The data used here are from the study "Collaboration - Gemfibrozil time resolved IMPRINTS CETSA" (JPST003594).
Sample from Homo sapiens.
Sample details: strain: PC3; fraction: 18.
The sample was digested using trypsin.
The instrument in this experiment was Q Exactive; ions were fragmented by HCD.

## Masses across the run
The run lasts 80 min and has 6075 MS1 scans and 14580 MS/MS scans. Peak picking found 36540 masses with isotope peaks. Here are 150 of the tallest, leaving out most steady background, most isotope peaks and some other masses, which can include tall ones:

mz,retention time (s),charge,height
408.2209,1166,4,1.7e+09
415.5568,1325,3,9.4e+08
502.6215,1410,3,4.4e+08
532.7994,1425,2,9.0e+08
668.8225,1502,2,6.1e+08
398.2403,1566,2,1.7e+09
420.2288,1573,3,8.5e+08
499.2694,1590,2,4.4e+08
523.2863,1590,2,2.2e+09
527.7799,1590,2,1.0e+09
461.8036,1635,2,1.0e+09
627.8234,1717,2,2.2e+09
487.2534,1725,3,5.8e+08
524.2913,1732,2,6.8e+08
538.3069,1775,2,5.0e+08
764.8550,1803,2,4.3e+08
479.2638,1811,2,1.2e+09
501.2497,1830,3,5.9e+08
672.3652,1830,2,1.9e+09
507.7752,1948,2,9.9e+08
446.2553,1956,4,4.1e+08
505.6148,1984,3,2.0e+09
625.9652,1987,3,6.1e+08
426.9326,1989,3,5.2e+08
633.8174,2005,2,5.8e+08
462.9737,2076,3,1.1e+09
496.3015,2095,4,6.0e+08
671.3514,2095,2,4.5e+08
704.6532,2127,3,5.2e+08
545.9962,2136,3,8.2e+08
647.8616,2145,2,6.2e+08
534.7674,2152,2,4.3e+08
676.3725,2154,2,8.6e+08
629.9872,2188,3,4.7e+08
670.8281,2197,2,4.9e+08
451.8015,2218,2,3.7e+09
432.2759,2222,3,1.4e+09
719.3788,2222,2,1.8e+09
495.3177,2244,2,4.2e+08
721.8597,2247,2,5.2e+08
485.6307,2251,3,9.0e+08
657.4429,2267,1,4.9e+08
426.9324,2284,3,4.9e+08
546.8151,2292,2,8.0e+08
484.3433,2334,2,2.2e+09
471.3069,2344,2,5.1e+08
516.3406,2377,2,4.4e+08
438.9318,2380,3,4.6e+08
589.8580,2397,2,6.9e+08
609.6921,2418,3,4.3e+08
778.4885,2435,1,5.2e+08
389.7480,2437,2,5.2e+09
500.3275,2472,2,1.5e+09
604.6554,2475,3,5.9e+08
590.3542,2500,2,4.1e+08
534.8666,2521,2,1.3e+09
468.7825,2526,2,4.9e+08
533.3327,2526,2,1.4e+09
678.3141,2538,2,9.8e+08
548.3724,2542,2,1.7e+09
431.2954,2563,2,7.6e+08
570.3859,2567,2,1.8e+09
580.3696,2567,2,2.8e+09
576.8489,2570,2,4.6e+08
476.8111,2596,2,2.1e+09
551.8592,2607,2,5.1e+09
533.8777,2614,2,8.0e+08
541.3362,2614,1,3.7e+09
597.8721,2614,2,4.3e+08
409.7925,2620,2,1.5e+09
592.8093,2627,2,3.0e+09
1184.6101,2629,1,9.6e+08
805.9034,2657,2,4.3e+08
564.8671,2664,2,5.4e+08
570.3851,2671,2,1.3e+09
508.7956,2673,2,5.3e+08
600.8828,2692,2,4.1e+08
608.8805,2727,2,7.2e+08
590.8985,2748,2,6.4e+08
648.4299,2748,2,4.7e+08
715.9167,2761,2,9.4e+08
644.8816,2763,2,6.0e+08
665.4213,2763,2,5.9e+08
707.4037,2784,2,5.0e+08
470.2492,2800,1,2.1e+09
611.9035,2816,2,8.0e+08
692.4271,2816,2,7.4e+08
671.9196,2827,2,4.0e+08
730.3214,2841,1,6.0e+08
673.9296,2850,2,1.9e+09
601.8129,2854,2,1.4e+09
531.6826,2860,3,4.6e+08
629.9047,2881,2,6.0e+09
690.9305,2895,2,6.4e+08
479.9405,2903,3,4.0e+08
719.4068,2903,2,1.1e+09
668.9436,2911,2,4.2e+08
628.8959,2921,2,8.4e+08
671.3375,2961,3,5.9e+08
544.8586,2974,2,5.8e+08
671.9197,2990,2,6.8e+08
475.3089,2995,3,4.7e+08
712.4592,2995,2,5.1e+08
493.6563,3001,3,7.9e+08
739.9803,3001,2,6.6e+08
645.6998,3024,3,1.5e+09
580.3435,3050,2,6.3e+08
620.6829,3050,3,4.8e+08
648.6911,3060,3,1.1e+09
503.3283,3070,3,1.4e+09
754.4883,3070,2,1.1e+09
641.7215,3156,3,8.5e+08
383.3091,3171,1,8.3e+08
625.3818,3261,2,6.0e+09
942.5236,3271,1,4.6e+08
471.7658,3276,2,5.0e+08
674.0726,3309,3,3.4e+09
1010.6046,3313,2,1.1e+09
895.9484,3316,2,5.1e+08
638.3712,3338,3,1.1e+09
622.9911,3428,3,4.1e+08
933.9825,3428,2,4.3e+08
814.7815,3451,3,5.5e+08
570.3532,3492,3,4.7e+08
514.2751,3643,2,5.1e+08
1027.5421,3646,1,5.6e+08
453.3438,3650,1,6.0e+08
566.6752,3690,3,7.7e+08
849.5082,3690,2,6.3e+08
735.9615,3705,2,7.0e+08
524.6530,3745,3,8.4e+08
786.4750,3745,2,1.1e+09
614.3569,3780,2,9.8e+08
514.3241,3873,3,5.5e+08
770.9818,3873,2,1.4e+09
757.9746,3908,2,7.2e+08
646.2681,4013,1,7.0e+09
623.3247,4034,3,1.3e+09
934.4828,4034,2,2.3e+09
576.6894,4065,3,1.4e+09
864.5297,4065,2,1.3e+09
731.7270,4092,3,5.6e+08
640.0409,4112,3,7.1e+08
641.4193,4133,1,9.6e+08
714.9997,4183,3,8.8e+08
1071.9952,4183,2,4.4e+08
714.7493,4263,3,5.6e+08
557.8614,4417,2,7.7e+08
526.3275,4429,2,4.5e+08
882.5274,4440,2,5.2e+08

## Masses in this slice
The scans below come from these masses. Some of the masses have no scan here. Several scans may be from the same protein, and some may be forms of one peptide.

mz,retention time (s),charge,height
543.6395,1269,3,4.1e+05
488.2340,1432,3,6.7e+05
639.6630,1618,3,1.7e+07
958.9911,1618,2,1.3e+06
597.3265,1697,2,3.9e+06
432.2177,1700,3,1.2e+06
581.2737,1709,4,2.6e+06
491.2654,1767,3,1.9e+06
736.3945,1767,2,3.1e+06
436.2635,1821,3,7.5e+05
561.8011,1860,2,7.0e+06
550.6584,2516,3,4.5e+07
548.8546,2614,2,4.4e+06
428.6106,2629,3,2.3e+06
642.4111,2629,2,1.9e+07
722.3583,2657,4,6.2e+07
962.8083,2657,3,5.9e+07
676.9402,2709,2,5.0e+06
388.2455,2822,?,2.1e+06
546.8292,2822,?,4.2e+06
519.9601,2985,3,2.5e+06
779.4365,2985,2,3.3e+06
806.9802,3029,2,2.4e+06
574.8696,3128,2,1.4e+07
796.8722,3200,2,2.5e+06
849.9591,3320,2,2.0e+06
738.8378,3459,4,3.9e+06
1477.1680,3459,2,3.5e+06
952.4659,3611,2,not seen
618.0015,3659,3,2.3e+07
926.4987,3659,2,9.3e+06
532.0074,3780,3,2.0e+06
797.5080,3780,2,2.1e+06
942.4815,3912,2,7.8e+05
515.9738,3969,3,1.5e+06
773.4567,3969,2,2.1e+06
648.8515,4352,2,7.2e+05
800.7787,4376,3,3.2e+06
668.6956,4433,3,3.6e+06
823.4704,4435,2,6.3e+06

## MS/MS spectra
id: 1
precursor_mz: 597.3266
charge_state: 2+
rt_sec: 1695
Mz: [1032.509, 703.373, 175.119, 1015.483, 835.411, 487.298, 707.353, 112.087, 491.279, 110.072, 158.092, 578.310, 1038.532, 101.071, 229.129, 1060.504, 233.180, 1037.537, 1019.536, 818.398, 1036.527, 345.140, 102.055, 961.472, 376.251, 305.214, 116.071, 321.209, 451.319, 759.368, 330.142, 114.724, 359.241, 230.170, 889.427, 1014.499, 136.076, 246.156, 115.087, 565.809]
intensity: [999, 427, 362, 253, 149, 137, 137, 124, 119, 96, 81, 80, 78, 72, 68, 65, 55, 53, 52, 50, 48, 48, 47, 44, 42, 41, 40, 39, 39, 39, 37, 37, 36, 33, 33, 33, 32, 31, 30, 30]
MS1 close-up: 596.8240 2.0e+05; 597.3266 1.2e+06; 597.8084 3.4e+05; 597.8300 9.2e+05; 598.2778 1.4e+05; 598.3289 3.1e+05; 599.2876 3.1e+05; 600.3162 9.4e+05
Candidate: [TMTpro]-ADSEQLAR
P(correct): 0.99
Competing matches: -
Protein: Rho-associated protein kinase 2 (ROCK2, O75116)
Interpreted peaks:
175.119 → y1 +R
246.156 → y2 +A
359.241 → y3 +L
487.298 → y4 +Q
703.373 → y6 +SE
818.398 → y7 +D
376.251 → b1 +[TMTpro]-A
491.279 → b2 +D
578.310 → b3 +S
707.353 → b4 +E
835.411 → b5 +Q
1019.536 → b7 +LA
158.092 → y1-NH3
229.129 → y2-NH3
345.140 → internal-SEQ
101.071 → imm. Q
102.055 → imm. E
112.087 → imm. R-NH3
305.214 → intact tag

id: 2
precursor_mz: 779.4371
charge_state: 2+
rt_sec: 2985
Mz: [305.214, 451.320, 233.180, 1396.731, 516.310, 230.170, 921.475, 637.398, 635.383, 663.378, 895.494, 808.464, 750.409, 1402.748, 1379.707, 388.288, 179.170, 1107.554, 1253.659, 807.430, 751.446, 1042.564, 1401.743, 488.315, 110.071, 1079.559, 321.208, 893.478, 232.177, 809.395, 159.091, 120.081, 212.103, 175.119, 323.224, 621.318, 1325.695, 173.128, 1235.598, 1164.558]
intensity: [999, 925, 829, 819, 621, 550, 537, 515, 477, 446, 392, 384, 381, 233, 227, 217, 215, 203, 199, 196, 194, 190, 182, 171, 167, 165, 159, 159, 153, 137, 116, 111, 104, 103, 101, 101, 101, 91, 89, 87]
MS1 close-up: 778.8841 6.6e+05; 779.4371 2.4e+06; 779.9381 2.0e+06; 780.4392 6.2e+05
Candidate: [TMTpro]-PNFSGNWK[TMTpro]
P(correct): 0.99
Competing matches: -
Protein: Cellular retinoic acid-binding protein 2 (CRABP2, P29373)
Interpreted peaks:
451.320 → y1 +K[TMTpro]
637.398 → y2 +W
751.446 → y3 +N
808.464 → y4 +G
895.494 → y5 +S
1042.564 → y6 +F
516.310 → b2 +[TMTpro]-PN
663.378 → b3 +F
750.409 → b4 +S
807.430 → b5 +G
921.475 → b6 +N
1107.554 → b7 +W
488.315 → a2
635.383 → a3
893.478 → a6
1079.559 → a7
120.081 → imm. F
159.091 → imm. W
305.214 → intact tag

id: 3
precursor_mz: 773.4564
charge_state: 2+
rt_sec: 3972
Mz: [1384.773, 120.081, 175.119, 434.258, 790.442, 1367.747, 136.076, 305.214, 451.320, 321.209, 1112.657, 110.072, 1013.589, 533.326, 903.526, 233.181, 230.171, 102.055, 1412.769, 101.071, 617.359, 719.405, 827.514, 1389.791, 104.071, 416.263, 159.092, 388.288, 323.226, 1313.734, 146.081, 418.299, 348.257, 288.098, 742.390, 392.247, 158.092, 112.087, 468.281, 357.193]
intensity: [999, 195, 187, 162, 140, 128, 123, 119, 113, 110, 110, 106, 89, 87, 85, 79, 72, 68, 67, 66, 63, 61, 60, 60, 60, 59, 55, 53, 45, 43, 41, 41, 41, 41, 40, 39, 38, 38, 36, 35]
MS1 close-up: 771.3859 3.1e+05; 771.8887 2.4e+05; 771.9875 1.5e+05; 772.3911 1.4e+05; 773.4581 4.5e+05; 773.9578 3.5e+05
Candidate: [TMTpro]-EVWALVQAGIR
P(correct): 0.99
Competing matches: -
Protein: Fatty acid synthase (FASN, P49327)
Interpreted peaks:
175.119 → y1 +R
416.263 → y4 +AGI
827.514 → y8
1013.589 → y9 +W
1112.657 → y10 +V
434.258 → b1 +[TMTpro]-E
533.326 → b2 +V
719.405 → b3 +W
790.442 → b4 +A
903.526 → b5 +L
158.092 → y1-NH3
357.193 → internal-VWA
101.071 → imm. Q
102.055 → imm. E
112.087 → imm. R-NH3
159.092 → imm. W
305.214 → intact tag

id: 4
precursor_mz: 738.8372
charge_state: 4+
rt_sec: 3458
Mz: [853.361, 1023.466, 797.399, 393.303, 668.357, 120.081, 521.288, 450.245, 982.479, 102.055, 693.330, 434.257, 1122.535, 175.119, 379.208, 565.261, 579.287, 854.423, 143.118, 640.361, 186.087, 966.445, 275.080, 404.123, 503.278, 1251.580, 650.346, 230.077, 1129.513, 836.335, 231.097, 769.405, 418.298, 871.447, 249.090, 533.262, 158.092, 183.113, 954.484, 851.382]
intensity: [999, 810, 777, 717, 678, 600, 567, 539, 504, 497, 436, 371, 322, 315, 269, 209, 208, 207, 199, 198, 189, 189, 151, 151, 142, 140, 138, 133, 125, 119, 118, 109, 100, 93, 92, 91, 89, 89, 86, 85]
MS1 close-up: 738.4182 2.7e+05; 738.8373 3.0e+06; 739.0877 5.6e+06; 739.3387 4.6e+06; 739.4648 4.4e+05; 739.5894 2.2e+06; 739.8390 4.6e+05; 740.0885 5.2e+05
Candidate: [TMTpro]-ESFEGQM[Oxidation]TEDNIEVGIC[Carbamidomethyl]NEAGFR
P(correct): 0.99
Competing matches: -
Protein: Proteasome subunit alpha type-2 (PSMA2, P25787)
Interpreted peaks:
175.119 → y1 +R
379.208 → y3 +GF
450.245 → y4 +A
579.287 → y5 +E
693.330 → y6 +N
853.361 → y7 +C[Carbamidomethyl]
966.445 → y8 +I
1023.466 → y9 +G
1122.535 → y10 +V
1251.580 → y11 +E
434.257 → b1 +[TMTpro]-E
521.288 → b2 +S
668.357 → b3 +F
797.399 → b4 +E
854.423 → b5 +G
982.479 → b6 +Q
1129.513 → b7 +M[Oxidation]
158.092 → y1-NH3
836.335 → y7-NH3
503.278 → b2-H2O
650.346 → b3-H2O
640.361 → a3
769.405 → a4
954.484 → a6
186.087 → internal-GQ
230.077 → internal-DN
231.097 → internal-TE
249.090 → internal-M[Oxidation]T
275.080 → internal-C[Carbamidomethyl]N
404.123 → internal-C[Carbamidomethyl]NE
102.055 → imm. E
120.081 → imm. F

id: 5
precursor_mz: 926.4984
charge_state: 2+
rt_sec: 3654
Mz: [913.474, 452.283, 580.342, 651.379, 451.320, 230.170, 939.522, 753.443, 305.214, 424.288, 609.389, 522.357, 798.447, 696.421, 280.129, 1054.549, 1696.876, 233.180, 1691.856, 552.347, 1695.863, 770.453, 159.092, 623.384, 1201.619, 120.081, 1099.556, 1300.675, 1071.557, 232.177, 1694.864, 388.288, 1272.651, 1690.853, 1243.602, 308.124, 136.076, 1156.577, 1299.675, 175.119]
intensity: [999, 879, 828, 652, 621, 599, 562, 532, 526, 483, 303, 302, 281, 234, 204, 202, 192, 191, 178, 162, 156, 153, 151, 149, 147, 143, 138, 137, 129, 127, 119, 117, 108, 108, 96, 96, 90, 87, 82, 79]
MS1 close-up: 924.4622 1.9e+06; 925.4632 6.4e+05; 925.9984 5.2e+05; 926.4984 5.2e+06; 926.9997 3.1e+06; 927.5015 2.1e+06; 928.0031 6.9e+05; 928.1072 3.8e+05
Candidate: [TMTpro]-FQAFDWGSSAK[TMTpro]
P(correct): 0.99
Competing matches: -
Protein: Lysosomal acid lipase/cholesteryl ester hydrolase (LIPA, P38571)
Interpreted peaks:
451.320 → y1 +K[TMTpro]
522.357 → y2 +A
609.389 → y3 +S
696.421 → y4 +S
753.443 → y5 +G
939.522 → y6 +W
1054.549 → y7 +D
1201.619 → y8 +F
1272.651 → y9 +A
452.283 → b1 +[TMTpro]-F
580.342 → b2 +Q
651.379 → b3 +A
798.447 → b4 +F
913.474 → b5 +D
1099.556 → b6 +W
1156.577 → b7 +G
1243.602 → b8 +S
424.288 → a1
552.347 → a2
623.384 → a3
770.453 → a4
1071.557 → a6
120.081 → imm. F
159.092 → imm. W
305.214 → intact tag

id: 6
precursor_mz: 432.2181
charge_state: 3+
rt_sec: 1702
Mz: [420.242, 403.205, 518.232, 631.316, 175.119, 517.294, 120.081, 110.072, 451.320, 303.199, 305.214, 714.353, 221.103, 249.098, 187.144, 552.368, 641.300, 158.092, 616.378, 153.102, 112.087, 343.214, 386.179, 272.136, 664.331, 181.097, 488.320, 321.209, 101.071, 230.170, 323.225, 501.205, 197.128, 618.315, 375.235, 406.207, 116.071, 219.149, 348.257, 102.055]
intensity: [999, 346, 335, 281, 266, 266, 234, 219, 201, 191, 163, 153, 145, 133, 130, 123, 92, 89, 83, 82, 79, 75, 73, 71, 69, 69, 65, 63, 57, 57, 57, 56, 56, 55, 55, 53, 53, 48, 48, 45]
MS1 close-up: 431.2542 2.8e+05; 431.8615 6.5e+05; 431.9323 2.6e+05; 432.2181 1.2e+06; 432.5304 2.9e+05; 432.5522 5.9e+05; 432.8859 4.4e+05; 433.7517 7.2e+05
Candidate: [TMTpro]-DPM[Oxidation]IDNNR
P(correct): 0.99
Competing matches: -
Protein: Protein arginine N-methyltransferase 5 (PRMT5, O14744)
Interpreted peaks:
175.119 → y1 +R
403.205 → y3 +NN
518.232 → y4 +D
631.316 → y5 +I
420.242 → b1 +[TMTpro]-D
517.294 → b2 +P
664.331 → b3 +M[Oxidation]
158.092 → y1-NH3
272.136 → y2-NH3
386.179 → y3-NH3
501.205 → y4-NH3
714.353 → y6-CH4SO
112.087 → imm. R-NH3
305.214 → intact tag

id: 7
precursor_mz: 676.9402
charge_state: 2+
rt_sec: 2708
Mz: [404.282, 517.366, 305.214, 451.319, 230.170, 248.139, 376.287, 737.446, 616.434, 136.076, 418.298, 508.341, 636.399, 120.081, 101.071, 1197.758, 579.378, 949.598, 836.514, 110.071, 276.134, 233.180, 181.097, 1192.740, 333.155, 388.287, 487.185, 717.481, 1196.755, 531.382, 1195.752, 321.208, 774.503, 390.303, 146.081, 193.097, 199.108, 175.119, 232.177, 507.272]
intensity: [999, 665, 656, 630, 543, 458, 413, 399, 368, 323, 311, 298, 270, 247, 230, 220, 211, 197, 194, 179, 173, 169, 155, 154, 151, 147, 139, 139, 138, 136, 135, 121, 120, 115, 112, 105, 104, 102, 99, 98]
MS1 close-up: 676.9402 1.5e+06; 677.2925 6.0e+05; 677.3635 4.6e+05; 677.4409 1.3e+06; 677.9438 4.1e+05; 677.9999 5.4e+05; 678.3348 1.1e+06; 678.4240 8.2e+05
Candidate: [TMTpro]-VLVTGAGK[TMTpro]
P(correct): 0.99
Competing matches: -
Protein: L-xylulose reductase (DCXR, Q7Z4W1)
Interpreted peaks:
451.319 → y1 +K[TMTpro]
508.341 → y2 +G
579.378 → y3 +A
636.399 → y4 +G
737.446 → y5 +T
836.514 → y6 +V
949.598 → y7 +L
404.282 → b1 +[TMTpro]-V
517.366 → b2 +L
616.434 → b3 +V
717.481 → b4 +T
774.503 → b5 +G
376.287 → a1
305.214 → intact tag

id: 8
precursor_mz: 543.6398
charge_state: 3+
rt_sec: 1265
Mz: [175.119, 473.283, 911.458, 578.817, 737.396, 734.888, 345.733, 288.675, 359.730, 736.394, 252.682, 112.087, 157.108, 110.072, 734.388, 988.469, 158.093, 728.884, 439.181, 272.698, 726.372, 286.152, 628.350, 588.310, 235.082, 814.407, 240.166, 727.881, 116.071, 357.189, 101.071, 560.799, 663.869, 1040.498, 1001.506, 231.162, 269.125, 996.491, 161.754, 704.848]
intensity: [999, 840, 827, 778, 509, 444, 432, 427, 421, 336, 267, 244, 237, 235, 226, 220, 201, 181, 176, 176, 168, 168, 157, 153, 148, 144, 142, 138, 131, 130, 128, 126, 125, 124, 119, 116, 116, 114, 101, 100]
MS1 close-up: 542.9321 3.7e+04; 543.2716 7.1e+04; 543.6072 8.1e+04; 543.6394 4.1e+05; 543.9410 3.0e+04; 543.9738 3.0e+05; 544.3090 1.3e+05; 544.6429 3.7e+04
Candidate: RK[TMTpro]EPPEDVAQR
P(correct): 0.99
Competing matches: -
Protein: tRNA (guanine(26)-N(2))-dimethyltransferase (TRMT1, Q9NXH9)
Interpreted peaks:
175.119 → y1 +R
473.283 → y4 +VAQ
588.310 → y5 +D
814.407 → y7 +PE
911.458 → y8 +P
1040.498 → y9 +E
359.730 → b3^2+ +RK[TMTpro]E
578.817 → b7^2+
628.350 → b8^2+ +V
663.869 → b9^2+ +A
157.108 → y1-H2O
158.093 → y1-NH3
286.152 → y2-NH3
357.189 → y3-NH3
439.181 → internal-PPED
101.071 → imm. Q
112.087 → imm. R-NH3

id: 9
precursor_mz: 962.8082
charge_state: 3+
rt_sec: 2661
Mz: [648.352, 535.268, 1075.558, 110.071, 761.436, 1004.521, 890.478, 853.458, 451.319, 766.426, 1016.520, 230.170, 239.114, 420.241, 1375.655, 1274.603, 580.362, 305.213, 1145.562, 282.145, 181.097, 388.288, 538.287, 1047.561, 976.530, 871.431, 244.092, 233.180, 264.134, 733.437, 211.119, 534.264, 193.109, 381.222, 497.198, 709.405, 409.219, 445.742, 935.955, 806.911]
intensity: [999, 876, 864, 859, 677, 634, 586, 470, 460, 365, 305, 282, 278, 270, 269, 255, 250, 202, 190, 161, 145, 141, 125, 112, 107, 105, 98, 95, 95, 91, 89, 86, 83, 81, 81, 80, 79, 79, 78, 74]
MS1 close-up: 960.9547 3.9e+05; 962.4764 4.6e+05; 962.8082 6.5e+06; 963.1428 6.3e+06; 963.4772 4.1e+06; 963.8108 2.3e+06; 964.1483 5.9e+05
Candidate: [TMTpro]-DDIIENAPTTHTEEYSGEEK[TMTpro]
P(correct): 0.99
Competing matches: -
Protein: Protein arginine N-methyltransferase 5 (PRMT5, O14744)
Interpreted peaks:
451.319 → y1 +K[TMTpro]
580.362 → y2 +E
709.405 → y3 +E
766.426 → y4 +G
853.458 → y5 +S
1016.520 → y6 +Y
1145.562 → y7 +E
1274.603 → y8 +E
1375.655 → y9 +T
420.241 → b1 +[TMTpro]-D
535.268 → b2 +D
648.352 → b3 +I
761.436 → b4 +I
890.478 → b5 +E
1004.521 → b6 +N
1075.558 → b7 +A
806.911 → b12^2+
871.431 → b13^2+ +E
935.955 → b14^2+ +E
733.437 → a4
976.530 → a6
1047.561 → a7
211.119 → internal-TH-CO
239.114 → internal-TH
244.092 → internal-EN
497.198 → internal-HTEE
110.071 → imm. H
305.213 → intact tag

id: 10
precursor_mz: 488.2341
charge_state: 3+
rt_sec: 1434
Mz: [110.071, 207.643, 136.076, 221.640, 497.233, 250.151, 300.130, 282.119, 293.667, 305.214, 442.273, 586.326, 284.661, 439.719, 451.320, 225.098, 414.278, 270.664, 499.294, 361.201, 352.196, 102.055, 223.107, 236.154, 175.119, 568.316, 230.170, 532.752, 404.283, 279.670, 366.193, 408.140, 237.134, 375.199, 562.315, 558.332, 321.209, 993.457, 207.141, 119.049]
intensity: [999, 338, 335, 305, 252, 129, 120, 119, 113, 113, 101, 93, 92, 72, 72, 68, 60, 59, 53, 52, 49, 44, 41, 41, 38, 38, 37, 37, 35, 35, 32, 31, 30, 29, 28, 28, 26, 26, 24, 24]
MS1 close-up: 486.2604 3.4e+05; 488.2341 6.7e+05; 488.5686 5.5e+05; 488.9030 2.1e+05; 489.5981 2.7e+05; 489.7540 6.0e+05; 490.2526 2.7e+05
Candidate: [TMTpro]-HGSYEDAVHSG
P(correct): 0.99
Competing matches: -
Protein: T-complex protein 1 subunit alpha (TCP1, P17987)
Interpreted peaks:
300.130 → y3 +HSG
442.273 → b1 +[TMTpro]-H
221.640 → b1^2+
499.294 → b2 +G
250.151 → b2^2+
586.326 → b3 +S
293.667 → b3^2+
375.199 → b4^2+ +Y
439.719 → b5^2+ +E
993.457 → b6 +D
497.233 → b6^2+
532.752 → b7^2+ +A
282.119 → y3-H2O
568.316 → b3-H2O
284.661 → b3-H2O^2+
366.193 → b4-H2O^2+
414.278 → a1
558.332 → a3
225.098 → internal-HS
237.134 → internal-VH
408.140 → internal-YED
102.055 → imm. E
110.071 → imm. H
136.076 → imm. Y
305.214 → intact tag

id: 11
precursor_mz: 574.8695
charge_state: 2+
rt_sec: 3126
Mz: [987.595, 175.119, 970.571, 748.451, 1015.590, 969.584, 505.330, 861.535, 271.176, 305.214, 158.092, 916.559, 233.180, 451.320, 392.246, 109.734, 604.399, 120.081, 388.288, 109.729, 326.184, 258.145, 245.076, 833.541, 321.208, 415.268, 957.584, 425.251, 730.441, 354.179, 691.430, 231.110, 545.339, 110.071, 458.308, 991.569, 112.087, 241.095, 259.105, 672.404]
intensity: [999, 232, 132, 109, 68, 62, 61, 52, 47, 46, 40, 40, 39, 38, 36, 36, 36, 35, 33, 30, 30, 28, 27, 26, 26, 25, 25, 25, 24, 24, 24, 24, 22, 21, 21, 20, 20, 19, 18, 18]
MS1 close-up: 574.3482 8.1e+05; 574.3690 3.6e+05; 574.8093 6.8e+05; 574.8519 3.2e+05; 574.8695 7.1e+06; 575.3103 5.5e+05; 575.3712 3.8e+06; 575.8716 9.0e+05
Candidate: [TMTpro]-SLVSGLIR
P(correct): 0.99
Competing matches: -
Protein: Stalled ribosome sensor GCN1 (GCN1, Q92616)
Interpreted peaks:
175.119 → y1 +R
458.308 → y4 +GLI
545.339 → y5 +S
392.246 → b1 +[TMTpro]-S
505.330 → b2 +L
604.399 → b3 +V
691.430 → b4 +S
748.451 → b5 +G
861.535 → b6 +L
158.092 → y1-NH3
271.176 → y2-NH3
730.441 → b5-H2O
833.541 → a6
258.145 → internal-SGL
112.087 → imm. R-NH3
305.214 → intact tag

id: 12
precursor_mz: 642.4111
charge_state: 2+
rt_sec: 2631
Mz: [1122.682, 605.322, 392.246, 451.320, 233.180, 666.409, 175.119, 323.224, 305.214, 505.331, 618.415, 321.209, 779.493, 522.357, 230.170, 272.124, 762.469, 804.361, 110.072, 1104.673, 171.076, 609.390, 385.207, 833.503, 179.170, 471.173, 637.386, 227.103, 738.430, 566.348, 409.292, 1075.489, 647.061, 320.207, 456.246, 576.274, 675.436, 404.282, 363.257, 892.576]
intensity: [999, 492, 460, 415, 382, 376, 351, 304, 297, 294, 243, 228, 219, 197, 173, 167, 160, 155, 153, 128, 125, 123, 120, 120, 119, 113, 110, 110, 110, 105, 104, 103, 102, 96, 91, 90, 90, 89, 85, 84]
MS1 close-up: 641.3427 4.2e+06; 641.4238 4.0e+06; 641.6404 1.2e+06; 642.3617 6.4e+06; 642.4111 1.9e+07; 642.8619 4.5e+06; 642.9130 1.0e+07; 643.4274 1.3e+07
Candidate: [TMTpro]-SILGSAK[TMTpro]
P(correct): 0.99
Competing matches: -
Protein: Fatty acid synthase (FASN, P49327)
Interpreted peaks:
451.320 → y1 +K[TMTpro]
522.357 → y2 +A
609.390 → y3 +S
666.409 → y4 +G
779.493 → y5 +L
892.576 → y6 +I
392.246 → b1 +[TMTpro]-S
505.331 → b2 +I
618.415 → b3 +L
675.436 → b4 +G
762.469 → b5 +S
833.503 → b6 +A
305.214 → intact tag

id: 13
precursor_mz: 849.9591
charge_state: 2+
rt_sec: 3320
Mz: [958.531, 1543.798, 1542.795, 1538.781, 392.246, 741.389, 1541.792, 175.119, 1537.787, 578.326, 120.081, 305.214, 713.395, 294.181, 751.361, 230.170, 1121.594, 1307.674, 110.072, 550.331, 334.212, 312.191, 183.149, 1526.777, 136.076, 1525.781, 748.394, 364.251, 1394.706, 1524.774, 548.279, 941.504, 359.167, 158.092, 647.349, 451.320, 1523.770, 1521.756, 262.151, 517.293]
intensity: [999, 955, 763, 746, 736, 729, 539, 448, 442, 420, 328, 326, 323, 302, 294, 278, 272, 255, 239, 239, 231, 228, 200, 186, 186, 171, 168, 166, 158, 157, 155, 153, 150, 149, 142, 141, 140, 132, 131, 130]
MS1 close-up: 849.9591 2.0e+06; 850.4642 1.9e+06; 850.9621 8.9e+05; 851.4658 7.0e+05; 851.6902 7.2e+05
Candidate: [TMTpro]-SWYPITVATNSR
P(correct): 0.99
Competing matches: -
Protein: Nicotinamide phosphoribosyltransferase (NAMPT, P43490)
Interpreted peaks:
175.119 → y1 +R
262.151 → y2 +S
548.279 → y5 +ATN
647.349 → y6 +V
748.394 → y7 +T
958.531 → y9 +PI
1121.594 → y10 +Y
1307.674 → y11 +W
392.246 → b1 +[TMTpro]-S
578.326 → b2 +W
741.389 → b3 +Y
158.092 → y1-NH3
359.167 → y3-NH3
941.504 → y9-NH3
364.251 → a1
550.331 → a2
713.395 → a3
294.181 → internal-PIT-H2O
312.191 → internal-PIT
136.076 → imm. Y
305.214 → intact tag

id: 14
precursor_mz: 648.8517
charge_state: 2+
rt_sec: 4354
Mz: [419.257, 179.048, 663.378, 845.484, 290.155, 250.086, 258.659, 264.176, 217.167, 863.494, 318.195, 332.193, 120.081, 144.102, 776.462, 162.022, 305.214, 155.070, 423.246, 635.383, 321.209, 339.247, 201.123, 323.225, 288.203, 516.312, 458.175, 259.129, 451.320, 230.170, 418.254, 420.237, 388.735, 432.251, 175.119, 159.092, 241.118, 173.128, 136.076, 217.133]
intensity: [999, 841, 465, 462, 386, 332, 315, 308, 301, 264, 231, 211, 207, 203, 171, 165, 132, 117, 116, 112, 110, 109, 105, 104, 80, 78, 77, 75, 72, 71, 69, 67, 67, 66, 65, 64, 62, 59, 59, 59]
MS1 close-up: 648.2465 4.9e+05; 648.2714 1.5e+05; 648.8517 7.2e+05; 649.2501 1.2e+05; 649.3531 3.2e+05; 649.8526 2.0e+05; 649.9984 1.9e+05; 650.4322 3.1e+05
Candidate: [TMTpro]-NPFLSLAAC[Carbamidomethyl]
P(correct): 0.99
Competing matches: -
Protein: Stalled ribosome sensor GCN1 (GCN1, Q92616)
Interpreted peaks:
179.048 → y1 +C[Carbamidomethyl]
250.086 → y2 +A
419.257 → b1 +[TMTpro]-N
516.312 → b2 +P
663.378 → b3 +F
776.462 → b4 +L
863.494 → b5 +S
845.484 → b5-H2O
635.383 → a3
173.128 → internal-LS-CO
201.123 → internal-LS
120.081 → imm. F
305.214 → intact tag

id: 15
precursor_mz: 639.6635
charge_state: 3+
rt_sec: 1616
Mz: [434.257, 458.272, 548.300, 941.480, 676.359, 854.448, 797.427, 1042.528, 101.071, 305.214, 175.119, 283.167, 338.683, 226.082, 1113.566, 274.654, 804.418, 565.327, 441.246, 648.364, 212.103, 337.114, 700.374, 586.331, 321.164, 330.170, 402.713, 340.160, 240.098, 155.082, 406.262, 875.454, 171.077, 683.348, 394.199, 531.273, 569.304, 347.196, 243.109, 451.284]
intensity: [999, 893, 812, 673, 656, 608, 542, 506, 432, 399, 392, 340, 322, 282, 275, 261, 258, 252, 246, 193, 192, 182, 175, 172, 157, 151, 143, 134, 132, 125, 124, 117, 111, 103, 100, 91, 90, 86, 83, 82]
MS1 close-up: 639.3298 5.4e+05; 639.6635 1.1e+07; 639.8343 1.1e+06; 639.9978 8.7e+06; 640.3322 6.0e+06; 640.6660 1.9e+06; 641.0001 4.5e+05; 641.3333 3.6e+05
Candidate: [TMTpro]-ENQQATSGPNQPSVR
P(correct): 0.99
Competing matches: -
Protein: Y-box-binding protein 3 (YBX3, P16989)
Interpreted peaks:
175.119 → y1 +R
458.272 → y4 +PSV
586.331 → y5 +Q
700.374 → y6 +N
797.427 → y7 +P
854.448 → y8 +G
941.480 → y9 +S
1042.528 → y10 +T
1113.566 → y11 +A
434.257 → b1 +[TMTpro]-E
548.300 → b2 +N
676.359 → b3 +Q
804.418 → b4 +Q
875.454 → b5 +A
441.246 → y4-NH3
569.304 → y5-NH3
683.348 → y6-NH3
531.273 → b2-NH3
406.262 → a1
648.364 → a3
155.082 → internal-GP
212.103 → internal-PN
243.109 → internal-NQ
340.160 → internal-PNQ
101.071 → imm. Q
305.214 → intact tag

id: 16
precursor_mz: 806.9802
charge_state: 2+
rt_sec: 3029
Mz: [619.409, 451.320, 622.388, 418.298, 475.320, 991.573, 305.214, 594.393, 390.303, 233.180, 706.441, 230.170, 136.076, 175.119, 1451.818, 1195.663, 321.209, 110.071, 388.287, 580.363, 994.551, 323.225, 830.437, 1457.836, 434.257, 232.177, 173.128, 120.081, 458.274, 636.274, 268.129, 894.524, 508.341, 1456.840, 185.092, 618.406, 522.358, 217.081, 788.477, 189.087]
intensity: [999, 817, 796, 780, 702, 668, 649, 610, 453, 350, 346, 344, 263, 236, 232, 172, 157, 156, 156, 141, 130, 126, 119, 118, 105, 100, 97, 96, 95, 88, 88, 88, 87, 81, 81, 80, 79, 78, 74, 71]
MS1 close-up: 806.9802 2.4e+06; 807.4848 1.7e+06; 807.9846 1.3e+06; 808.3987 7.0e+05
Candidate: [TMTpro]-IGFPSTSPAK[TMTpro]
P(correct): 0.99
Competing matches: -
Protein: CAP-Gly domain-containing linker protein 2 (CLIP2, Q9UDT6)
Interpreted peaks:
451.320 → y1 +K[TMTpro]
522.358 → y2 +A
619.409 → y3 +P
706.441 → y4 +S
894.524 → y6 +ST
991.573 → y7 +P
1195.663 → y9 +GF
418.298 → b1 +[TMTpro]-I
475.320 → b2 +G
622.388 → b3 +F
994.551 → b7
390.303 → a1
594.393 → a3
185.092 → internal-PS
189.087 → internal-ST
120.081 → imm. F
305.214 → intact tag

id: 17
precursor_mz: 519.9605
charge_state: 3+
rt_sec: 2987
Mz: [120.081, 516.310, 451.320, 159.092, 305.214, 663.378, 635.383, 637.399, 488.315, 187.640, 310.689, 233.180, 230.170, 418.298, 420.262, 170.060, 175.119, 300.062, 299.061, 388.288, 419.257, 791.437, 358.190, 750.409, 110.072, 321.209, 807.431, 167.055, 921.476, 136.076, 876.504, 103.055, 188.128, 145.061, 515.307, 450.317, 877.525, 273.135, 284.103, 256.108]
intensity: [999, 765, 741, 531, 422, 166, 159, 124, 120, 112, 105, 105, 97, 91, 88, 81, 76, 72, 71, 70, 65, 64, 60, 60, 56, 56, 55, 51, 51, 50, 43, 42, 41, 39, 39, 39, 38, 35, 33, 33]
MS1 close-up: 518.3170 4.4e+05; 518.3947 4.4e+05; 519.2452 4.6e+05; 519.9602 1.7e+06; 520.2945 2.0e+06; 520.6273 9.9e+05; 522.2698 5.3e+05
The same neutral mass as scan 2, in a different charge state and at about the same time. Recurring here: scan 2's b2, b3, b4, b5, b6, y1 and y2.
Candidate: [TMTpro]-PNFSGNWK[TMTpro]
P(correct): 0.99
Competing matches: -
Protein: Cellular retinoic acid-binding protein 2 (CRABP2, P29373)
Interpreted peaks:
451.320 → y1 +K[TMTpro]
637.399 → y2 +W
516.310 → b2 +[TMTpro]-PN
663.378 → b3 +F
750.409 → b4 +S
807.431 → b5 +G
921.476 → b6 +N
310.689 → y2-NH3^2+
791.437 → y4-NH3
488.315 → a2
635.383 → a3
145.061 → internal-SG
120.081 → imm. F
159.092 → imm. W
305.214 → intact tag

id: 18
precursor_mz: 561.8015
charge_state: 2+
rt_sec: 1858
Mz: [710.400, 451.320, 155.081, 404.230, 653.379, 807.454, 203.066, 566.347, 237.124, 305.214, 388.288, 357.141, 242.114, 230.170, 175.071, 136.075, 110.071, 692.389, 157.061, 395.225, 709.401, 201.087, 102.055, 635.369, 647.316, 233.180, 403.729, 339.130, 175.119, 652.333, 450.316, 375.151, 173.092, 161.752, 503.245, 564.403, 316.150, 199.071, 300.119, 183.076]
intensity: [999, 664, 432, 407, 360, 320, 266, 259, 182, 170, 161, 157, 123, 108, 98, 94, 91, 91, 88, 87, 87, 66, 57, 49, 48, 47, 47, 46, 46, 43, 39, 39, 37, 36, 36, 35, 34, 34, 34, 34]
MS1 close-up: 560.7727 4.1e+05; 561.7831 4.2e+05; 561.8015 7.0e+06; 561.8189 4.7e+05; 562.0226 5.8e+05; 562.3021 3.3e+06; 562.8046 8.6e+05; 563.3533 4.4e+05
Candidate: SDLPGSDK[TMTpro]
P(correct): 0.99
Competing matches: -
Protein: Na(+)/H(+) exchange regulatory cofactor NHE-RF2 (NHERF2, Q15599)
Interpreted peaks:
451.320 → y1 +K[TMTpro]
566.347 → y2 +D
653.379 → y3 +S
710.400 → y4 +G
807.454 → y5 +P
404.230 → y5^2+
203.066 → b2 +SD
316.150 → b3 +L
635.369 → y3-H2O
692.389 → y4-H2O
395.225 → y5-H2O^2+
175.071 → a2
155.081 → internal-PG
242.114 → internal-PGS
357.141 → internal-PGSD
305.214 → intact tag

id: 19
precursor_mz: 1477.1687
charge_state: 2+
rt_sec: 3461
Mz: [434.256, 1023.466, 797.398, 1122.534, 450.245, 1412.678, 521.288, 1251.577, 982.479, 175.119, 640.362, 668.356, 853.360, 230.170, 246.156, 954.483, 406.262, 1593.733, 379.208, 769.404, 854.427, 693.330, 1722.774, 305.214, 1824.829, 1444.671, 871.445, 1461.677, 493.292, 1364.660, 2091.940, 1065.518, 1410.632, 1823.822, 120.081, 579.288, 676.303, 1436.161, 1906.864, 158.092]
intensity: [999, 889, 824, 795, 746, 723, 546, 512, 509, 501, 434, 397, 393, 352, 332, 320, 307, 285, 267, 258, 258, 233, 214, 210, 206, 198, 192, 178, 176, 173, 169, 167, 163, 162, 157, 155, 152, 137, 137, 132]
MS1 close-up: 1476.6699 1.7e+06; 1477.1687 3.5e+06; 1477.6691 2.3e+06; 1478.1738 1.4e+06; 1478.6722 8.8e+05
Candidate: [TMTpro]-ESFEGQM[Oxidation]TEDNIEVGIC[Carbamidomethyl]NEAGFR via the M+1 peak
P(correct): 0.99
Competing matches: -
Protein: Proteasome subunit alpha type-2 (PSMA2, P25787)
Interpreted peaks:
175.119 → y1 +R
379.208 → y3 +GF
450.245 → y4 +A
579.288 → y5 +E
693.330 → y6 +N
853.360 → y7 +C[Carbamidomethyl]
1023.466 → y9 +GI
1122.534 → y10 +V
1251.577 → y11 +E
1364.660 → y12 +I
1593.733 → y14 +DN
1722.774 → y15 +E
1823.822 → y16 +T
434.256 → b1 +[TMTpro]-E
521.288 → b2 +S
668.356 → b3 +F
797.398 → b4 +E
854.427 → b5 +G
982.479 → b6 +Q
158.092 → y1-NH3
676.303 → y6-NH3
1461.677 → y13-NH3
1906.864 → y17-CH4SO
2091.940 → y19-CH4SO
1065.518 → b7-CH4SO
1410.632 → b10-CH4SO
406.262 → a1
493.292 → a2
640.362 → a3
769.404 → a4
954.483 → a6
1444.671 → precursor-CH4SO^2+
120.081 → imm. F
305.214 → intact tag
1824.829 → y16 13C

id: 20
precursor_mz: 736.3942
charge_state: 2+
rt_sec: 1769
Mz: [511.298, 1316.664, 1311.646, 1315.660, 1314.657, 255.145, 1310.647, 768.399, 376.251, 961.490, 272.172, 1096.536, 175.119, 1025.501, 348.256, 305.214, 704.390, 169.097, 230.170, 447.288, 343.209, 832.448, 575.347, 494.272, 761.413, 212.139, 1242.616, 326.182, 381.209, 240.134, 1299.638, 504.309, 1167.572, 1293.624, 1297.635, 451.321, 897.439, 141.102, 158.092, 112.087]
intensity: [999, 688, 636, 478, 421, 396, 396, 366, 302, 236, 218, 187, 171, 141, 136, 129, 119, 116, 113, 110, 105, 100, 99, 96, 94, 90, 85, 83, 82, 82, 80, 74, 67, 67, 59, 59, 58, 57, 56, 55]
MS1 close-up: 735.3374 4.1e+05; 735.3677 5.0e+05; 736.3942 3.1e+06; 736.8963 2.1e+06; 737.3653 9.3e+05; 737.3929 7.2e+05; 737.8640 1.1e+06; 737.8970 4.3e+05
Candidate: [TMTpro]-AAGAEGAEPAAPR
P(correct): 0.99
Competing matches: -
Protein: Isoform 2 of NHS-like protein 3 (NHSL3, Q9P206-2)
Interpreted peaks:
175.119 → y1 +R
272.172 → y2 +P
343.209 → y3 +A
511.298 → y5 +PA
768.399 → y8 +GAE
897.439 → y9 +E
1025.501 → y11 +GA
1096.536 → y12 +A
376.251 → b1 +[TMTpro]-A
447.288 → b2 +A
504.309 → b3 +G
575.347 → b4 +A
704.390 → b5 +E
761.413 → b6 +G
832.448 → b7 +A
961.490 → b8 +E
158.092 → y1-NH3
255.145 → y2-NH3
326.182 → y3-NH3
494.272 → y5-NH3
348.256 → a1
141.102 → internal-PA-CO
169.097 → internal-PA
240.134 → internal-PAA
112.087 → imm. R-NH3
305.214 → intact tag

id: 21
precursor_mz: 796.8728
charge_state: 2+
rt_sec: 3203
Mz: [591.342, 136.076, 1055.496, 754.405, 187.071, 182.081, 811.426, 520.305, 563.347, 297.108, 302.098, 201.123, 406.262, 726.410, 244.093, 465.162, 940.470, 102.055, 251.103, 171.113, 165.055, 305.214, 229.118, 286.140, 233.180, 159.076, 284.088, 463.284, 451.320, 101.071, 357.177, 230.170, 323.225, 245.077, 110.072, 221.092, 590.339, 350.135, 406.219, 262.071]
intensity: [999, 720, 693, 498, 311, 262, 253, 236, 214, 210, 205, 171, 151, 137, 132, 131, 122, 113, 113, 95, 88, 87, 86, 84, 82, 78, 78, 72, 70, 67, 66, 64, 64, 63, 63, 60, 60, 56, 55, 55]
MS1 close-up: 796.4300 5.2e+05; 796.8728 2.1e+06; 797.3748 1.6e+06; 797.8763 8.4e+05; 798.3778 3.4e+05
Candidate: [TMTpro]-TGGAYGEDLGADY
P(correct): 0.99
Competing matches: -
Protein: Fatty acid synthase (FASN, P49327)
Interpreted peaks:
182.081 → y1 +Y
297.108 → y2 +D
406.262 → b1 +[TMTpro]-T
463.284 → b2 +G
520.305 → b3 +G
591.342 → b4 +A
754.405 → b5 +Y
811.426 → b6 +G
940.470 → b7 +E
1055.496 → b8 +D
350.135 → y3-H2O
563.347 → a4
726.410 → a5
159.076 → internal-GE-CO
171.113 → internal-LG
187.071 → internal-GE
201.123 → internal-DL-CO
221.092 → internal-YG
229.118 → internal-DL
244.093 → internal-GAD
245.077 → internal-ED
284.088 → internal-GED-H2O
286.140 → internal-DLG
302.098 → internal-GED
357.177 → internal-DLGA
465.162 → internal-YGED
102.055 → imm. E
136.076 → imm. Y
305.214 → intact tag

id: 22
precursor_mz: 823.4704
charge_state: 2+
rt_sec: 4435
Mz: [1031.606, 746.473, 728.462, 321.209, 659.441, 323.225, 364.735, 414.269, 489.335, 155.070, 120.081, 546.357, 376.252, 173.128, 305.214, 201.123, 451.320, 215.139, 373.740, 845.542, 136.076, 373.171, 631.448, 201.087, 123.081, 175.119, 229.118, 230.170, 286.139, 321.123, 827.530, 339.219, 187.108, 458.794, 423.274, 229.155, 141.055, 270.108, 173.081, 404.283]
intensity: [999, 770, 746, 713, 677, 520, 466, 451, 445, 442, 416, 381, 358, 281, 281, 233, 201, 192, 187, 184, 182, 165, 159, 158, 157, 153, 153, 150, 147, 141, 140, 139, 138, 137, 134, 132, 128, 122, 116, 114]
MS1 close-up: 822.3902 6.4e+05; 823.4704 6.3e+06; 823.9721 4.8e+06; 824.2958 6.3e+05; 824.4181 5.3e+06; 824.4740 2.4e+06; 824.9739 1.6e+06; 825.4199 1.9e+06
Candidate: none found

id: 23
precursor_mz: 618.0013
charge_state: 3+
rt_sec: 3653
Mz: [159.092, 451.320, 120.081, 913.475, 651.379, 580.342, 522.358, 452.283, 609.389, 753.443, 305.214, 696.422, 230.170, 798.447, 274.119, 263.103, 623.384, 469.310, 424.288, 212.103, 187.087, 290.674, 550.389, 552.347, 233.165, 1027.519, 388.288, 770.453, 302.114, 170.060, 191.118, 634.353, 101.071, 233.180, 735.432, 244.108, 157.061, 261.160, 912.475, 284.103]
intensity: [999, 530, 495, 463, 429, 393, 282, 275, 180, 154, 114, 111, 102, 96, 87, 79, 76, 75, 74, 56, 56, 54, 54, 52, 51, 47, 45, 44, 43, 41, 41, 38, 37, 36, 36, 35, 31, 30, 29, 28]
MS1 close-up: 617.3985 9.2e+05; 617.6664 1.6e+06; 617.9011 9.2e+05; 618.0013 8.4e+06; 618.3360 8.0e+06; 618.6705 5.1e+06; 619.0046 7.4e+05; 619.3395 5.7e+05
Same neutral mass as scan 5, in a different charge state and at about the same time. Recurring here: that scan's b3, b4, b5, y1, y2, y3, y4 and y5.
Candidate: [TMTpro]-FQAFDWGSSAK[TMTpro]
P(correct): 0.99
Competing matches: -
Protein: Lysosomal acid lipase/cholesteryl ester hydrolase (LIPA, P38571)
Interpreted peaks:
451.320 → y1 +K[TMTpro]
522.358 → y2 +A
609.389 → y3 +S
696.422 → y4 +S
753.443 → y5 +G
452.283 → b1 +[TMTpro]-F
580.342 → b2 +Q
651.379 → b3 +A
798.447 → b4 +F
913.475 → b5 +D
735.432 → y5-H2O
634.353 → b3-NH3
424.288 → a1
552.347 → a2
623.384 → a3
770.453 → a4
244.108 → internal-WG
263.103 → internal-FD
274.119 → internal-DW-CO
302.114 → internal-DW
101.071 → imm. Q
120.081 → imm. F
159.092 → imm. W
305.214 → intact tag

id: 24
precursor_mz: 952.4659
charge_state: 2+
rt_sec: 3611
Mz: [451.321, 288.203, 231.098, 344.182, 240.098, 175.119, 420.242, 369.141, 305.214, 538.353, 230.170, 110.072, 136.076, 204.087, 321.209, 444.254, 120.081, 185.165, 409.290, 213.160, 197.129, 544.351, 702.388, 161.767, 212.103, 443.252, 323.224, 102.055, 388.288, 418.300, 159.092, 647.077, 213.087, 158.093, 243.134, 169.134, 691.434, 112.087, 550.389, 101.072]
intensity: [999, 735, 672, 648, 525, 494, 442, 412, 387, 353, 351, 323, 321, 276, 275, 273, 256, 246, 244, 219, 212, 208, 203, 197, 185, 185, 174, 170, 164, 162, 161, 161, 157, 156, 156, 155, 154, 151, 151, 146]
Candidate: unknown

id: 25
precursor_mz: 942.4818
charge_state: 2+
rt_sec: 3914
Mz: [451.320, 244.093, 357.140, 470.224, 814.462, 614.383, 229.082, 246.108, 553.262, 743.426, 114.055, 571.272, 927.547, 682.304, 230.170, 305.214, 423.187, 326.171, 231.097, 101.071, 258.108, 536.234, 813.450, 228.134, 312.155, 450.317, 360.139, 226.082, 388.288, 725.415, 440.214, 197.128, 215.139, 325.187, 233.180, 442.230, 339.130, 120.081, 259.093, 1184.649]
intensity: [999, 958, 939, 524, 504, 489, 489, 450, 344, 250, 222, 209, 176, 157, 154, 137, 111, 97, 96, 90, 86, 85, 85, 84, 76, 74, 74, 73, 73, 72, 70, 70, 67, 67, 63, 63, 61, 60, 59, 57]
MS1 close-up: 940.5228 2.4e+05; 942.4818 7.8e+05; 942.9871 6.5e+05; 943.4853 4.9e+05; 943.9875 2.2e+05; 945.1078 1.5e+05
Candidate: [Acetyl]-ADQLTEEQVTEFK[TMTpro]
P(correct): 0.99
Competing matches: -
Protein: Calmodulin-like protein 3 (CALML3, P27482)
Interpreted peaks:
451.320 → y1 +K[TMTpro]
927.547 → y5
1184.649 → y7 +EQ
114.055 → b1 +[Acetyl]-A
229.082 → b2 +D
357.140 → b3 +Q
470.224 → b4 +L
571.272 → b5 +T
339.130 → b3-H2O
553.262 → b5-H2O
682.304 → b6-H2O
442.230 → a4
197.128 → internal-LT-H2O
215.139 → internal-LT
228.134 → internal-QV
231.097 → internal-TE
244.093 → internal-DQ
258.108 → internal-EQ
259.093 → internal-EE
360.139 → internal-TEE
101.071 → imm. Q
120.081 → imm. F
305.214 → intact tag

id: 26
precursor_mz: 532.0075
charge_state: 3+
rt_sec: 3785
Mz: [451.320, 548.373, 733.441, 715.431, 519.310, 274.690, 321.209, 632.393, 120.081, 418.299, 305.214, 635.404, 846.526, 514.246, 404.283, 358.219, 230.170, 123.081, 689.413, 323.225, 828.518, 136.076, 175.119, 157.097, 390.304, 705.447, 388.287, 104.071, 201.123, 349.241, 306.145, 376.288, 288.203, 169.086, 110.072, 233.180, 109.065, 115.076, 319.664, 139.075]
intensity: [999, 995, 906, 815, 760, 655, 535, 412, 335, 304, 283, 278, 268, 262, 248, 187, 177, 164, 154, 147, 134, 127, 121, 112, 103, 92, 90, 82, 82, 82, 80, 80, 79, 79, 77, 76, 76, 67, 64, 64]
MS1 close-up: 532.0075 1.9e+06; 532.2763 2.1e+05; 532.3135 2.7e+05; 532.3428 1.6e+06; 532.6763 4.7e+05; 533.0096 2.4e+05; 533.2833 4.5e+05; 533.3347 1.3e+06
Candidate: [TMTpro]-VDLTLLSPK[TMTpro]
P(correct): 0.99
Competing matches: -
Protein: Isoform 4 of Microtubule-associated protein 4 (MAP4, P27816-4)
Interpreted peaks:
451.320 → y1 +K[TMTpro]
548.373 → y2 +P
274.690 → y2^2+
635.404 → y3 +S
404.283 → b1 +[TMTpro]-V
519.310 → b2 +D
632.393 → b3 +L
733.441 → b4 +T
846.526 → b5 +L
715.431 → b4-H2O
828.518 → b5-H2O
376.288 → a1
705.447 → a4
201.123 → internal-LS
305.214 → intact tag

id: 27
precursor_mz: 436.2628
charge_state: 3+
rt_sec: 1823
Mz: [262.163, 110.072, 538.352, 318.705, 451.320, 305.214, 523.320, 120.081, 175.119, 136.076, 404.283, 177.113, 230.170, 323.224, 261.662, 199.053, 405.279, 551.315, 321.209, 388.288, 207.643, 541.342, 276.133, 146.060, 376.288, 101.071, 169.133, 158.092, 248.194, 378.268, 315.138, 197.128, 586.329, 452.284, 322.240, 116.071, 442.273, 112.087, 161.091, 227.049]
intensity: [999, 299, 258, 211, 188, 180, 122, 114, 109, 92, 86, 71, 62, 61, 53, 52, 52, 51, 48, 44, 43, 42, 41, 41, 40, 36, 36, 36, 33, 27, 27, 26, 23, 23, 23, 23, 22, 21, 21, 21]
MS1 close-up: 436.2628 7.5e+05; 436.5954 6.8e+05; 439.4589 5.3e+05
Candidate: [TMTpro]-FALEVPGLR via the M+1 peak
P(correct): 0.65
Competing matches: -
Protein: tRNA (guanine(26)-N(2))-dimethyltransferase (TRMT1, Q9NXH9), if the peptide is right
Interpreted peaks:
175.119 → y1 +R
442.273 → y4 +PGL
541.342 → y5 +V
452.284 → b1 +[TMTpro]-F
523.320 → b2 +A
158.092 → y1-NH3
112.087 → imm. R-NH3
120.081 → imm. F
305.214 → intact tag

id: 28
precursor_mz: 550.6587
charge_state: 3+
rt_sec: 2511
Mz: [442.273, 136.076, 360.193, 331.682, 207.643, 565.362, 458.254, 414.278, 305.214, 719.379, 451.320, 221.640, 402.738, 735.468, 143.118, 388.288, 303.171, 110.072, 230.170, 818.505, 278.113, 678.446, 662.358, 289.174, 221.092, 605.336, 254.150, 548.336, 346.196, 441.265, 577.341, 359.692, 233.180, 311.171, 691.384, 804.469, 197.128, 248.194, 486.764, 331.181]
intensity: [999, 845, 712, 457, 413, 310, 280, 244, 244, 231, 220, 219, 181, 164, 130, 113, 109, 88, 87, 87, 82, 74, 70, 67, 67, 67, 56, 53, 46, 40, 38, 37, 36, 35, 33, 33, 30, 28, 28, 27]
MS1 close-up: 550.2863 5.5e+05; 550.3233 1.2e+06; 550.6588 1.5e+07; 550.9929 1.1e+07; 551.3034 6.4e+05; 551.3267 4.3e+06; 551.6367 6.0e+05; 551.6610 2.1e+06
Candidate: [TMTpro]-HYGGLT[Dehydrated]GLNK[TMTpro]
P(correct): 0.90
Competing matches: -
Protein: Phosphoglycerate mutase 2 (PGAM2, P15259) (or a close relative)
Interpreted peaks:
451.320 → y1 +K[TMTpro]
565.362 → y2 +N
678.446 → y3 +L
735.468 → y4 +G
818.505 → y5 +T[Dehydrated]
442.273 → b1 +[TMTpro]-H
221.640 → b1^2+
605.336 → b2 +Y
303.171 → b2^2+
662.358 → b3 +G
331.682 → b3^2+
719.379 → b4 +G
360.193 → b4^2+
458.254 → b6^2+ +LT[Dehydrated]
486.764 → b7^2+ +G
548.336 → y2-NH3
414.278 → a1
577.341 → a2
691.384 → a4
197.128 → internal-LT[Dehydrated]
221.092 → internal-YG
254.150 → internal-GLT[Dehydrated]
278.113 → internal-YGG
311.171 → internal-GGLT[Dehydrated]
110.072 → imm. H
136.076 → imm. Y
305.214 → intact tag

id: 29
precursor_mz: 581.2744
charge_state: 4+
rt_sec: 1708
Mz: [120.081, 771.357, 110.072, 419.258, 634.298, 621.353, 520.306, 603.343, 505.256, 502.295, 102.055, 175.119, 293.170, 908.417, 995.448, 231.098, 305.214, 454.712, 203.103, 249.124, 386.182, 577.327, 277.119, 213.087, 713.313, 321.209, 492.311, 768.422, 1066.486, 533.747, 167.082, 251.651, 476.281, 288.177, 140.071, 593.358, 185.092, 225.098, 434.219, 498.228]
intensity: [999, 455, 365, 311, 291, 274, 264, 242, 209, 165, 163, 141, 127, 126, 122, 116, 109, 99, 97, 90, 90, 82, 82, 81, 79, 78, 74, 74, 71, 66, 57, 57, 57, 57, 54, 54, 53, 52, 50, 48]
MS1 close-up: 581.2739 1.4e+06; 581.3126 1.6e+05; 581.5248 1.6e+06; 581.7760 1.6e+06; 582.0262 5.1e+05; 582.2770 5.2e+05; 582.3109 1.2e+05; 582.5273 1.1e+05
Candidate: [TMTpro]-NTTFETEEASHHEAC[Carbamidomethyl]VR
P(correct): 0.99
Competing matches: -
Protein: Septin-8 (SEPTIN8, Q92599)
Interpreted peaks:
175.119 → y1 +R
434.219 → y3 +C[Carbamidomethyl]V
505.256 → y4 +A
634.298 → y5 +E
771.357 → y6 +H
386.182 → y6^2+
908.417 → y7 +H
454.712 → y7^2+
995.448 → y8 +S
498.228 → y8^2+
1066.486 → y9 +A
533.747 → y9^2+
713.313 → y12^2+ +TEE
419.258 → b1 +[TMTpro]-N
520.306 → b2 +T
621.353 → b3 +T
768.422 → b4 +F
502.295 → b2-H2O
603.343 → b3-H2O
492.311 → a2
593.358 → a3
185.092 → internal-TT-H2O
203.103 → internal-TT
213.087 → internal-ET-H2O
225.098 → internal-SH
231.098 → internal-ET
249.124 → internal-TF
277.119 → internal-FE
102.055 → imm. E
110.072 → imm. H
120.081 → imm. F
305.214 → intact tag

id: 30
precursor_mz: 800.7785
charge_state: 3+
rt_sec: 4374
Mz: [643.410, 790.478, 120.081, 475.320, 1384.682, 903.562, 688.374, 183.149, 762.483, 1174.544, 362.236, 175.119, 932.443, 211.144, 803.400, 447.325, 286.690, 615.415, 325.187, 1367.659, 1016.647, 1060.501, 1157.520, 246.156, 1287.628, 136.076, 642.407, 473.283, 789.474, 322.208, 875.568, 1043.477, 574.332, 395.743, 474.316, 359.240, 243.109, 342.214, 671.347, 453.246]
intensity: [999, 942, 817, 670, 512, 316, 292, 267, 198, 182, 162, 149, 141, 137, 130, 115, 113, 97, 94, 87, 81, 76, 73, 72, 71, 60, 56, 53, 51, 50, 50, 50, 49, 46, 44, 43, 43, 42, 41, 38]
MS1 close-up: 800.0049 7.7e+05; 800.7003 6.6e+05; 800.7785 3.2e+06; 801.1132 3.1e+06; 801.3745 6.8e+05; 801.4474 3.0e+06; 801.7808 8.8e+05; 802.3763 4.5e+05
Candidate: [TMTpro]-GLPAFLLPLNQEDNTNLAR
P(correct): 0.99
Competing matches: -
Protein: Protein arginine N-methyltransferase 5 (PRMT5, O14744)
Interpreted peaks:
175.119 → y1 +R
246.156 → y2 +A
359.240 → y3 +L
473.283 → y4 +N
574.332 → y5 +T
688.374 → y6 +N
803.400 → y7 +D
932.443 → y8 +E
1060.501 → y9 +Q
1174.544 → y10 +N
1287.628 → y11 +L
1384.682 → y12 +P
362.236 → b1 +[TMTpro]-G
475.320 → b2 +L
643.410 → b4 +PA
790.478 → b5 +F
903.562 → b6 +L
1016.647 → b7 +L
342.214 → y3-NH3
671.347 → y6-NH3
1043.477 → y9-NH3
1157.520 → y10-NH3
1367.659 → y12-NH3
447.325 → a2
615.415 → a4
762.483 → a5
875.568 → a6
183.149 → internal-LP-CO
211.144 → internal-LP
243.109 → internal-NQ
325.187 → internal-PLN
453.246 → internal-PLNQ
120.081 → imm. F

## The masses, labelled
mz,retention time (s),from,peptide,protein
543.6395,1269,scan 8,RK[TMTpro]EPPEDVAQR,TRMT1
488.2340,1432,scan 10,[TMTpro]-HGSYEDAVHSG,TCP1
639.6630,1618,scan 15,[TMTpro]-ENQQATSGPNQPSVR,YBX3
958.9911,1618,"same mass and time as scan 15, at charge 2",[TMTpro]-ENQQATSGPNQPSVR,YBX3
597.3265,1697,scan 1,[TMTpro]-ADSEQLAR,ROCK2
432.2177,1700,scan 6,[TMTpro]-DPM[Oxidation]IDNNR,PRMT5
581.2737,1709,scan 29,[TMTpro]-NTTFETEEASHHEAC[Carbamidomethyl]VR,SEPTIN8
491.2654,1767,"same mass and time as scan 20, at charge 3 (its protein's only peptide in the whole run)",[TMTpro]-AAGAEGAEPAAPR,NHSL3 (rests on one peptide)
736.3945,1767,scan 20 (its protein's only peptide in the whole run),[TMTpro]-AAGAEGAEPAAPR,NHSL3 (rests on one peptide)
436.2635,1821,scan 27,[TMTpro]-FALEVPGLR via the M+1 peak (uncertain),"TRMT1, if the peptide is right"
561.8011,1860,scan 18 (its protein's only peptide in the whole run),SDLPGSDK[TMTpro],NHERF2 (rests on one peptide)
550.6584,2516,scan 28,[TMTpro]-HYGGLT[Dehydrated]GLNK[TMTpro],PGAM2 (or a close relative)
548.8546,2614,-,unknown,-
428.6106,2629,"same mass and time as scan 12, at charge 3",[TMTpro]-SILGSAK[TMTpro],FASN
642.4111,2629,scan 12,[TMTpro]-SILGSAK[TMTpro],FASN
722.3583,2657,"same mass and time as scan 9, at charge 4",[TMTpro]-DDIIENAPTTHTEEYSGEEK[TMTpro],PRMT5
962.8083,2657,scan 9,[TMTpro]-DDIIENAPTTHTEEYSGEEK[TMTpro],PRMT5
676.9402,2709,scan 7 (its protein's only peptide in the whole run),[TMTpro]-VLVTGAGK[TMTpro],DCXR (rests on one peptide)
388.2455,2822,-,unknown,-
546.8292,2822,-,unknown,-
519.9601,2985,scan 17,[TMTpro]-PNFSGNWK[TMTpro],CRABP2
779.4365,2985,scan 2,[TMTpro]-PNFSGNWK[TMTpro],CRABP2
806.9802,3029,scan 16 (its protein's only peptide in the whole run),[TMTpro]-IGFPSTSPAK[TMTpro],CLIP2 (rests on one peptide)
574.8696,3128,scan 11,[TMTpro]-SLVSGLIR,GCN1
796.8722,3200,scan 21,[TMTpro]-TGGAYGEDLGADY,FASN
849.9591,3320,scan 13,[TMTpro]-SWYPITVATNSR,NAMPT
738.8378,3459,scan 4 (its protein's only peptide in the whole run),[TMTpro]-ESFEGQM[Oxidation]TEDNIEVGIC[Carbamidomethyl]NEAGFR,PSMA2 (rests on one peptide)
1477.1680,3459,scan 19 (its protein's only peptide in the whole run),[TMTpro]-ESFEGQM[Oxidation]TEDNIEVGIC[Carbamidomethyl]NEAGFR via the M+1 peak,PSMA2 (rests on one peptide)
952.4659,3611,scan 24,unknown,-
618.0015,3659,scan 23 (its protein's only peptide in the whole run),[TMTpro]-FQAFDWGSSAK[TMTpro],LIPA (rests on one peptide)
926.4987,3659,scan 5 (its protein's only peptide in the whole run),[TMTpro]-FQAFDWGSSAK[TMTpro],LIPA (rests on one peptide)
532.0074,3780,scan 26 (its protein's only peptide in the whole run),[TMTpro]-VDLTLLSPK[TMTpro],MAP4 (rests on one peptide)
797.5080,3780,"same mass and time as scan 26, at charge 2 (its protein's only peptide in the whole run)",[TMTpro]-VDLTLLSPK[TMTpro],MAP4 (rests on one peptide)
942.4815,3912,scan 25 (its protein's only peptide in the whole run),[Acetyl]-ADQLTEEQVTEFK[TMTpro],CALML3 (rests on one peptide)
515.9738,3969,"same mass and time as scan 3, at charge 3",[TMTpro]-EVWALVQAGIR,FASN
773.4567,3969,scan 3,[TMTpro]-EVWALVQAGIR,FASN
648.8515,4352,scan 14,[TMTpro]-NPFLSLAAC[Carbamidomethyl],GCN1
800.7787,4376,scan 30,[TMTpro]-GLPAFLLPLNQEDNTNLAR,PRMT5
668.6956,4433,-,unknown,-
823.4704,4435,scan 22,unknown,-

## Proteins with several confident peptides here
- Scans 3, 12 and 21: 3 peptides of Fatty acid synthase (FASN, P49327). These scans cover residues 1037-1043, 1809-1819 and 2450-2462 of its 2511 residues.
- Scans 6, 9 and 30: 3 peptides of Protein arginine N-methyltransferase 5 (PRMT5, O14744). These scans cover residues 118-136, 165-184 and 527-534 of its 637 residues.
- Scans 11 and 14: 2 peptides of Stalled ribosome sensor GCN1 (GCN1, Q92616). These scans cover residues 899-907 and 2192-2199 of its 2671 residues.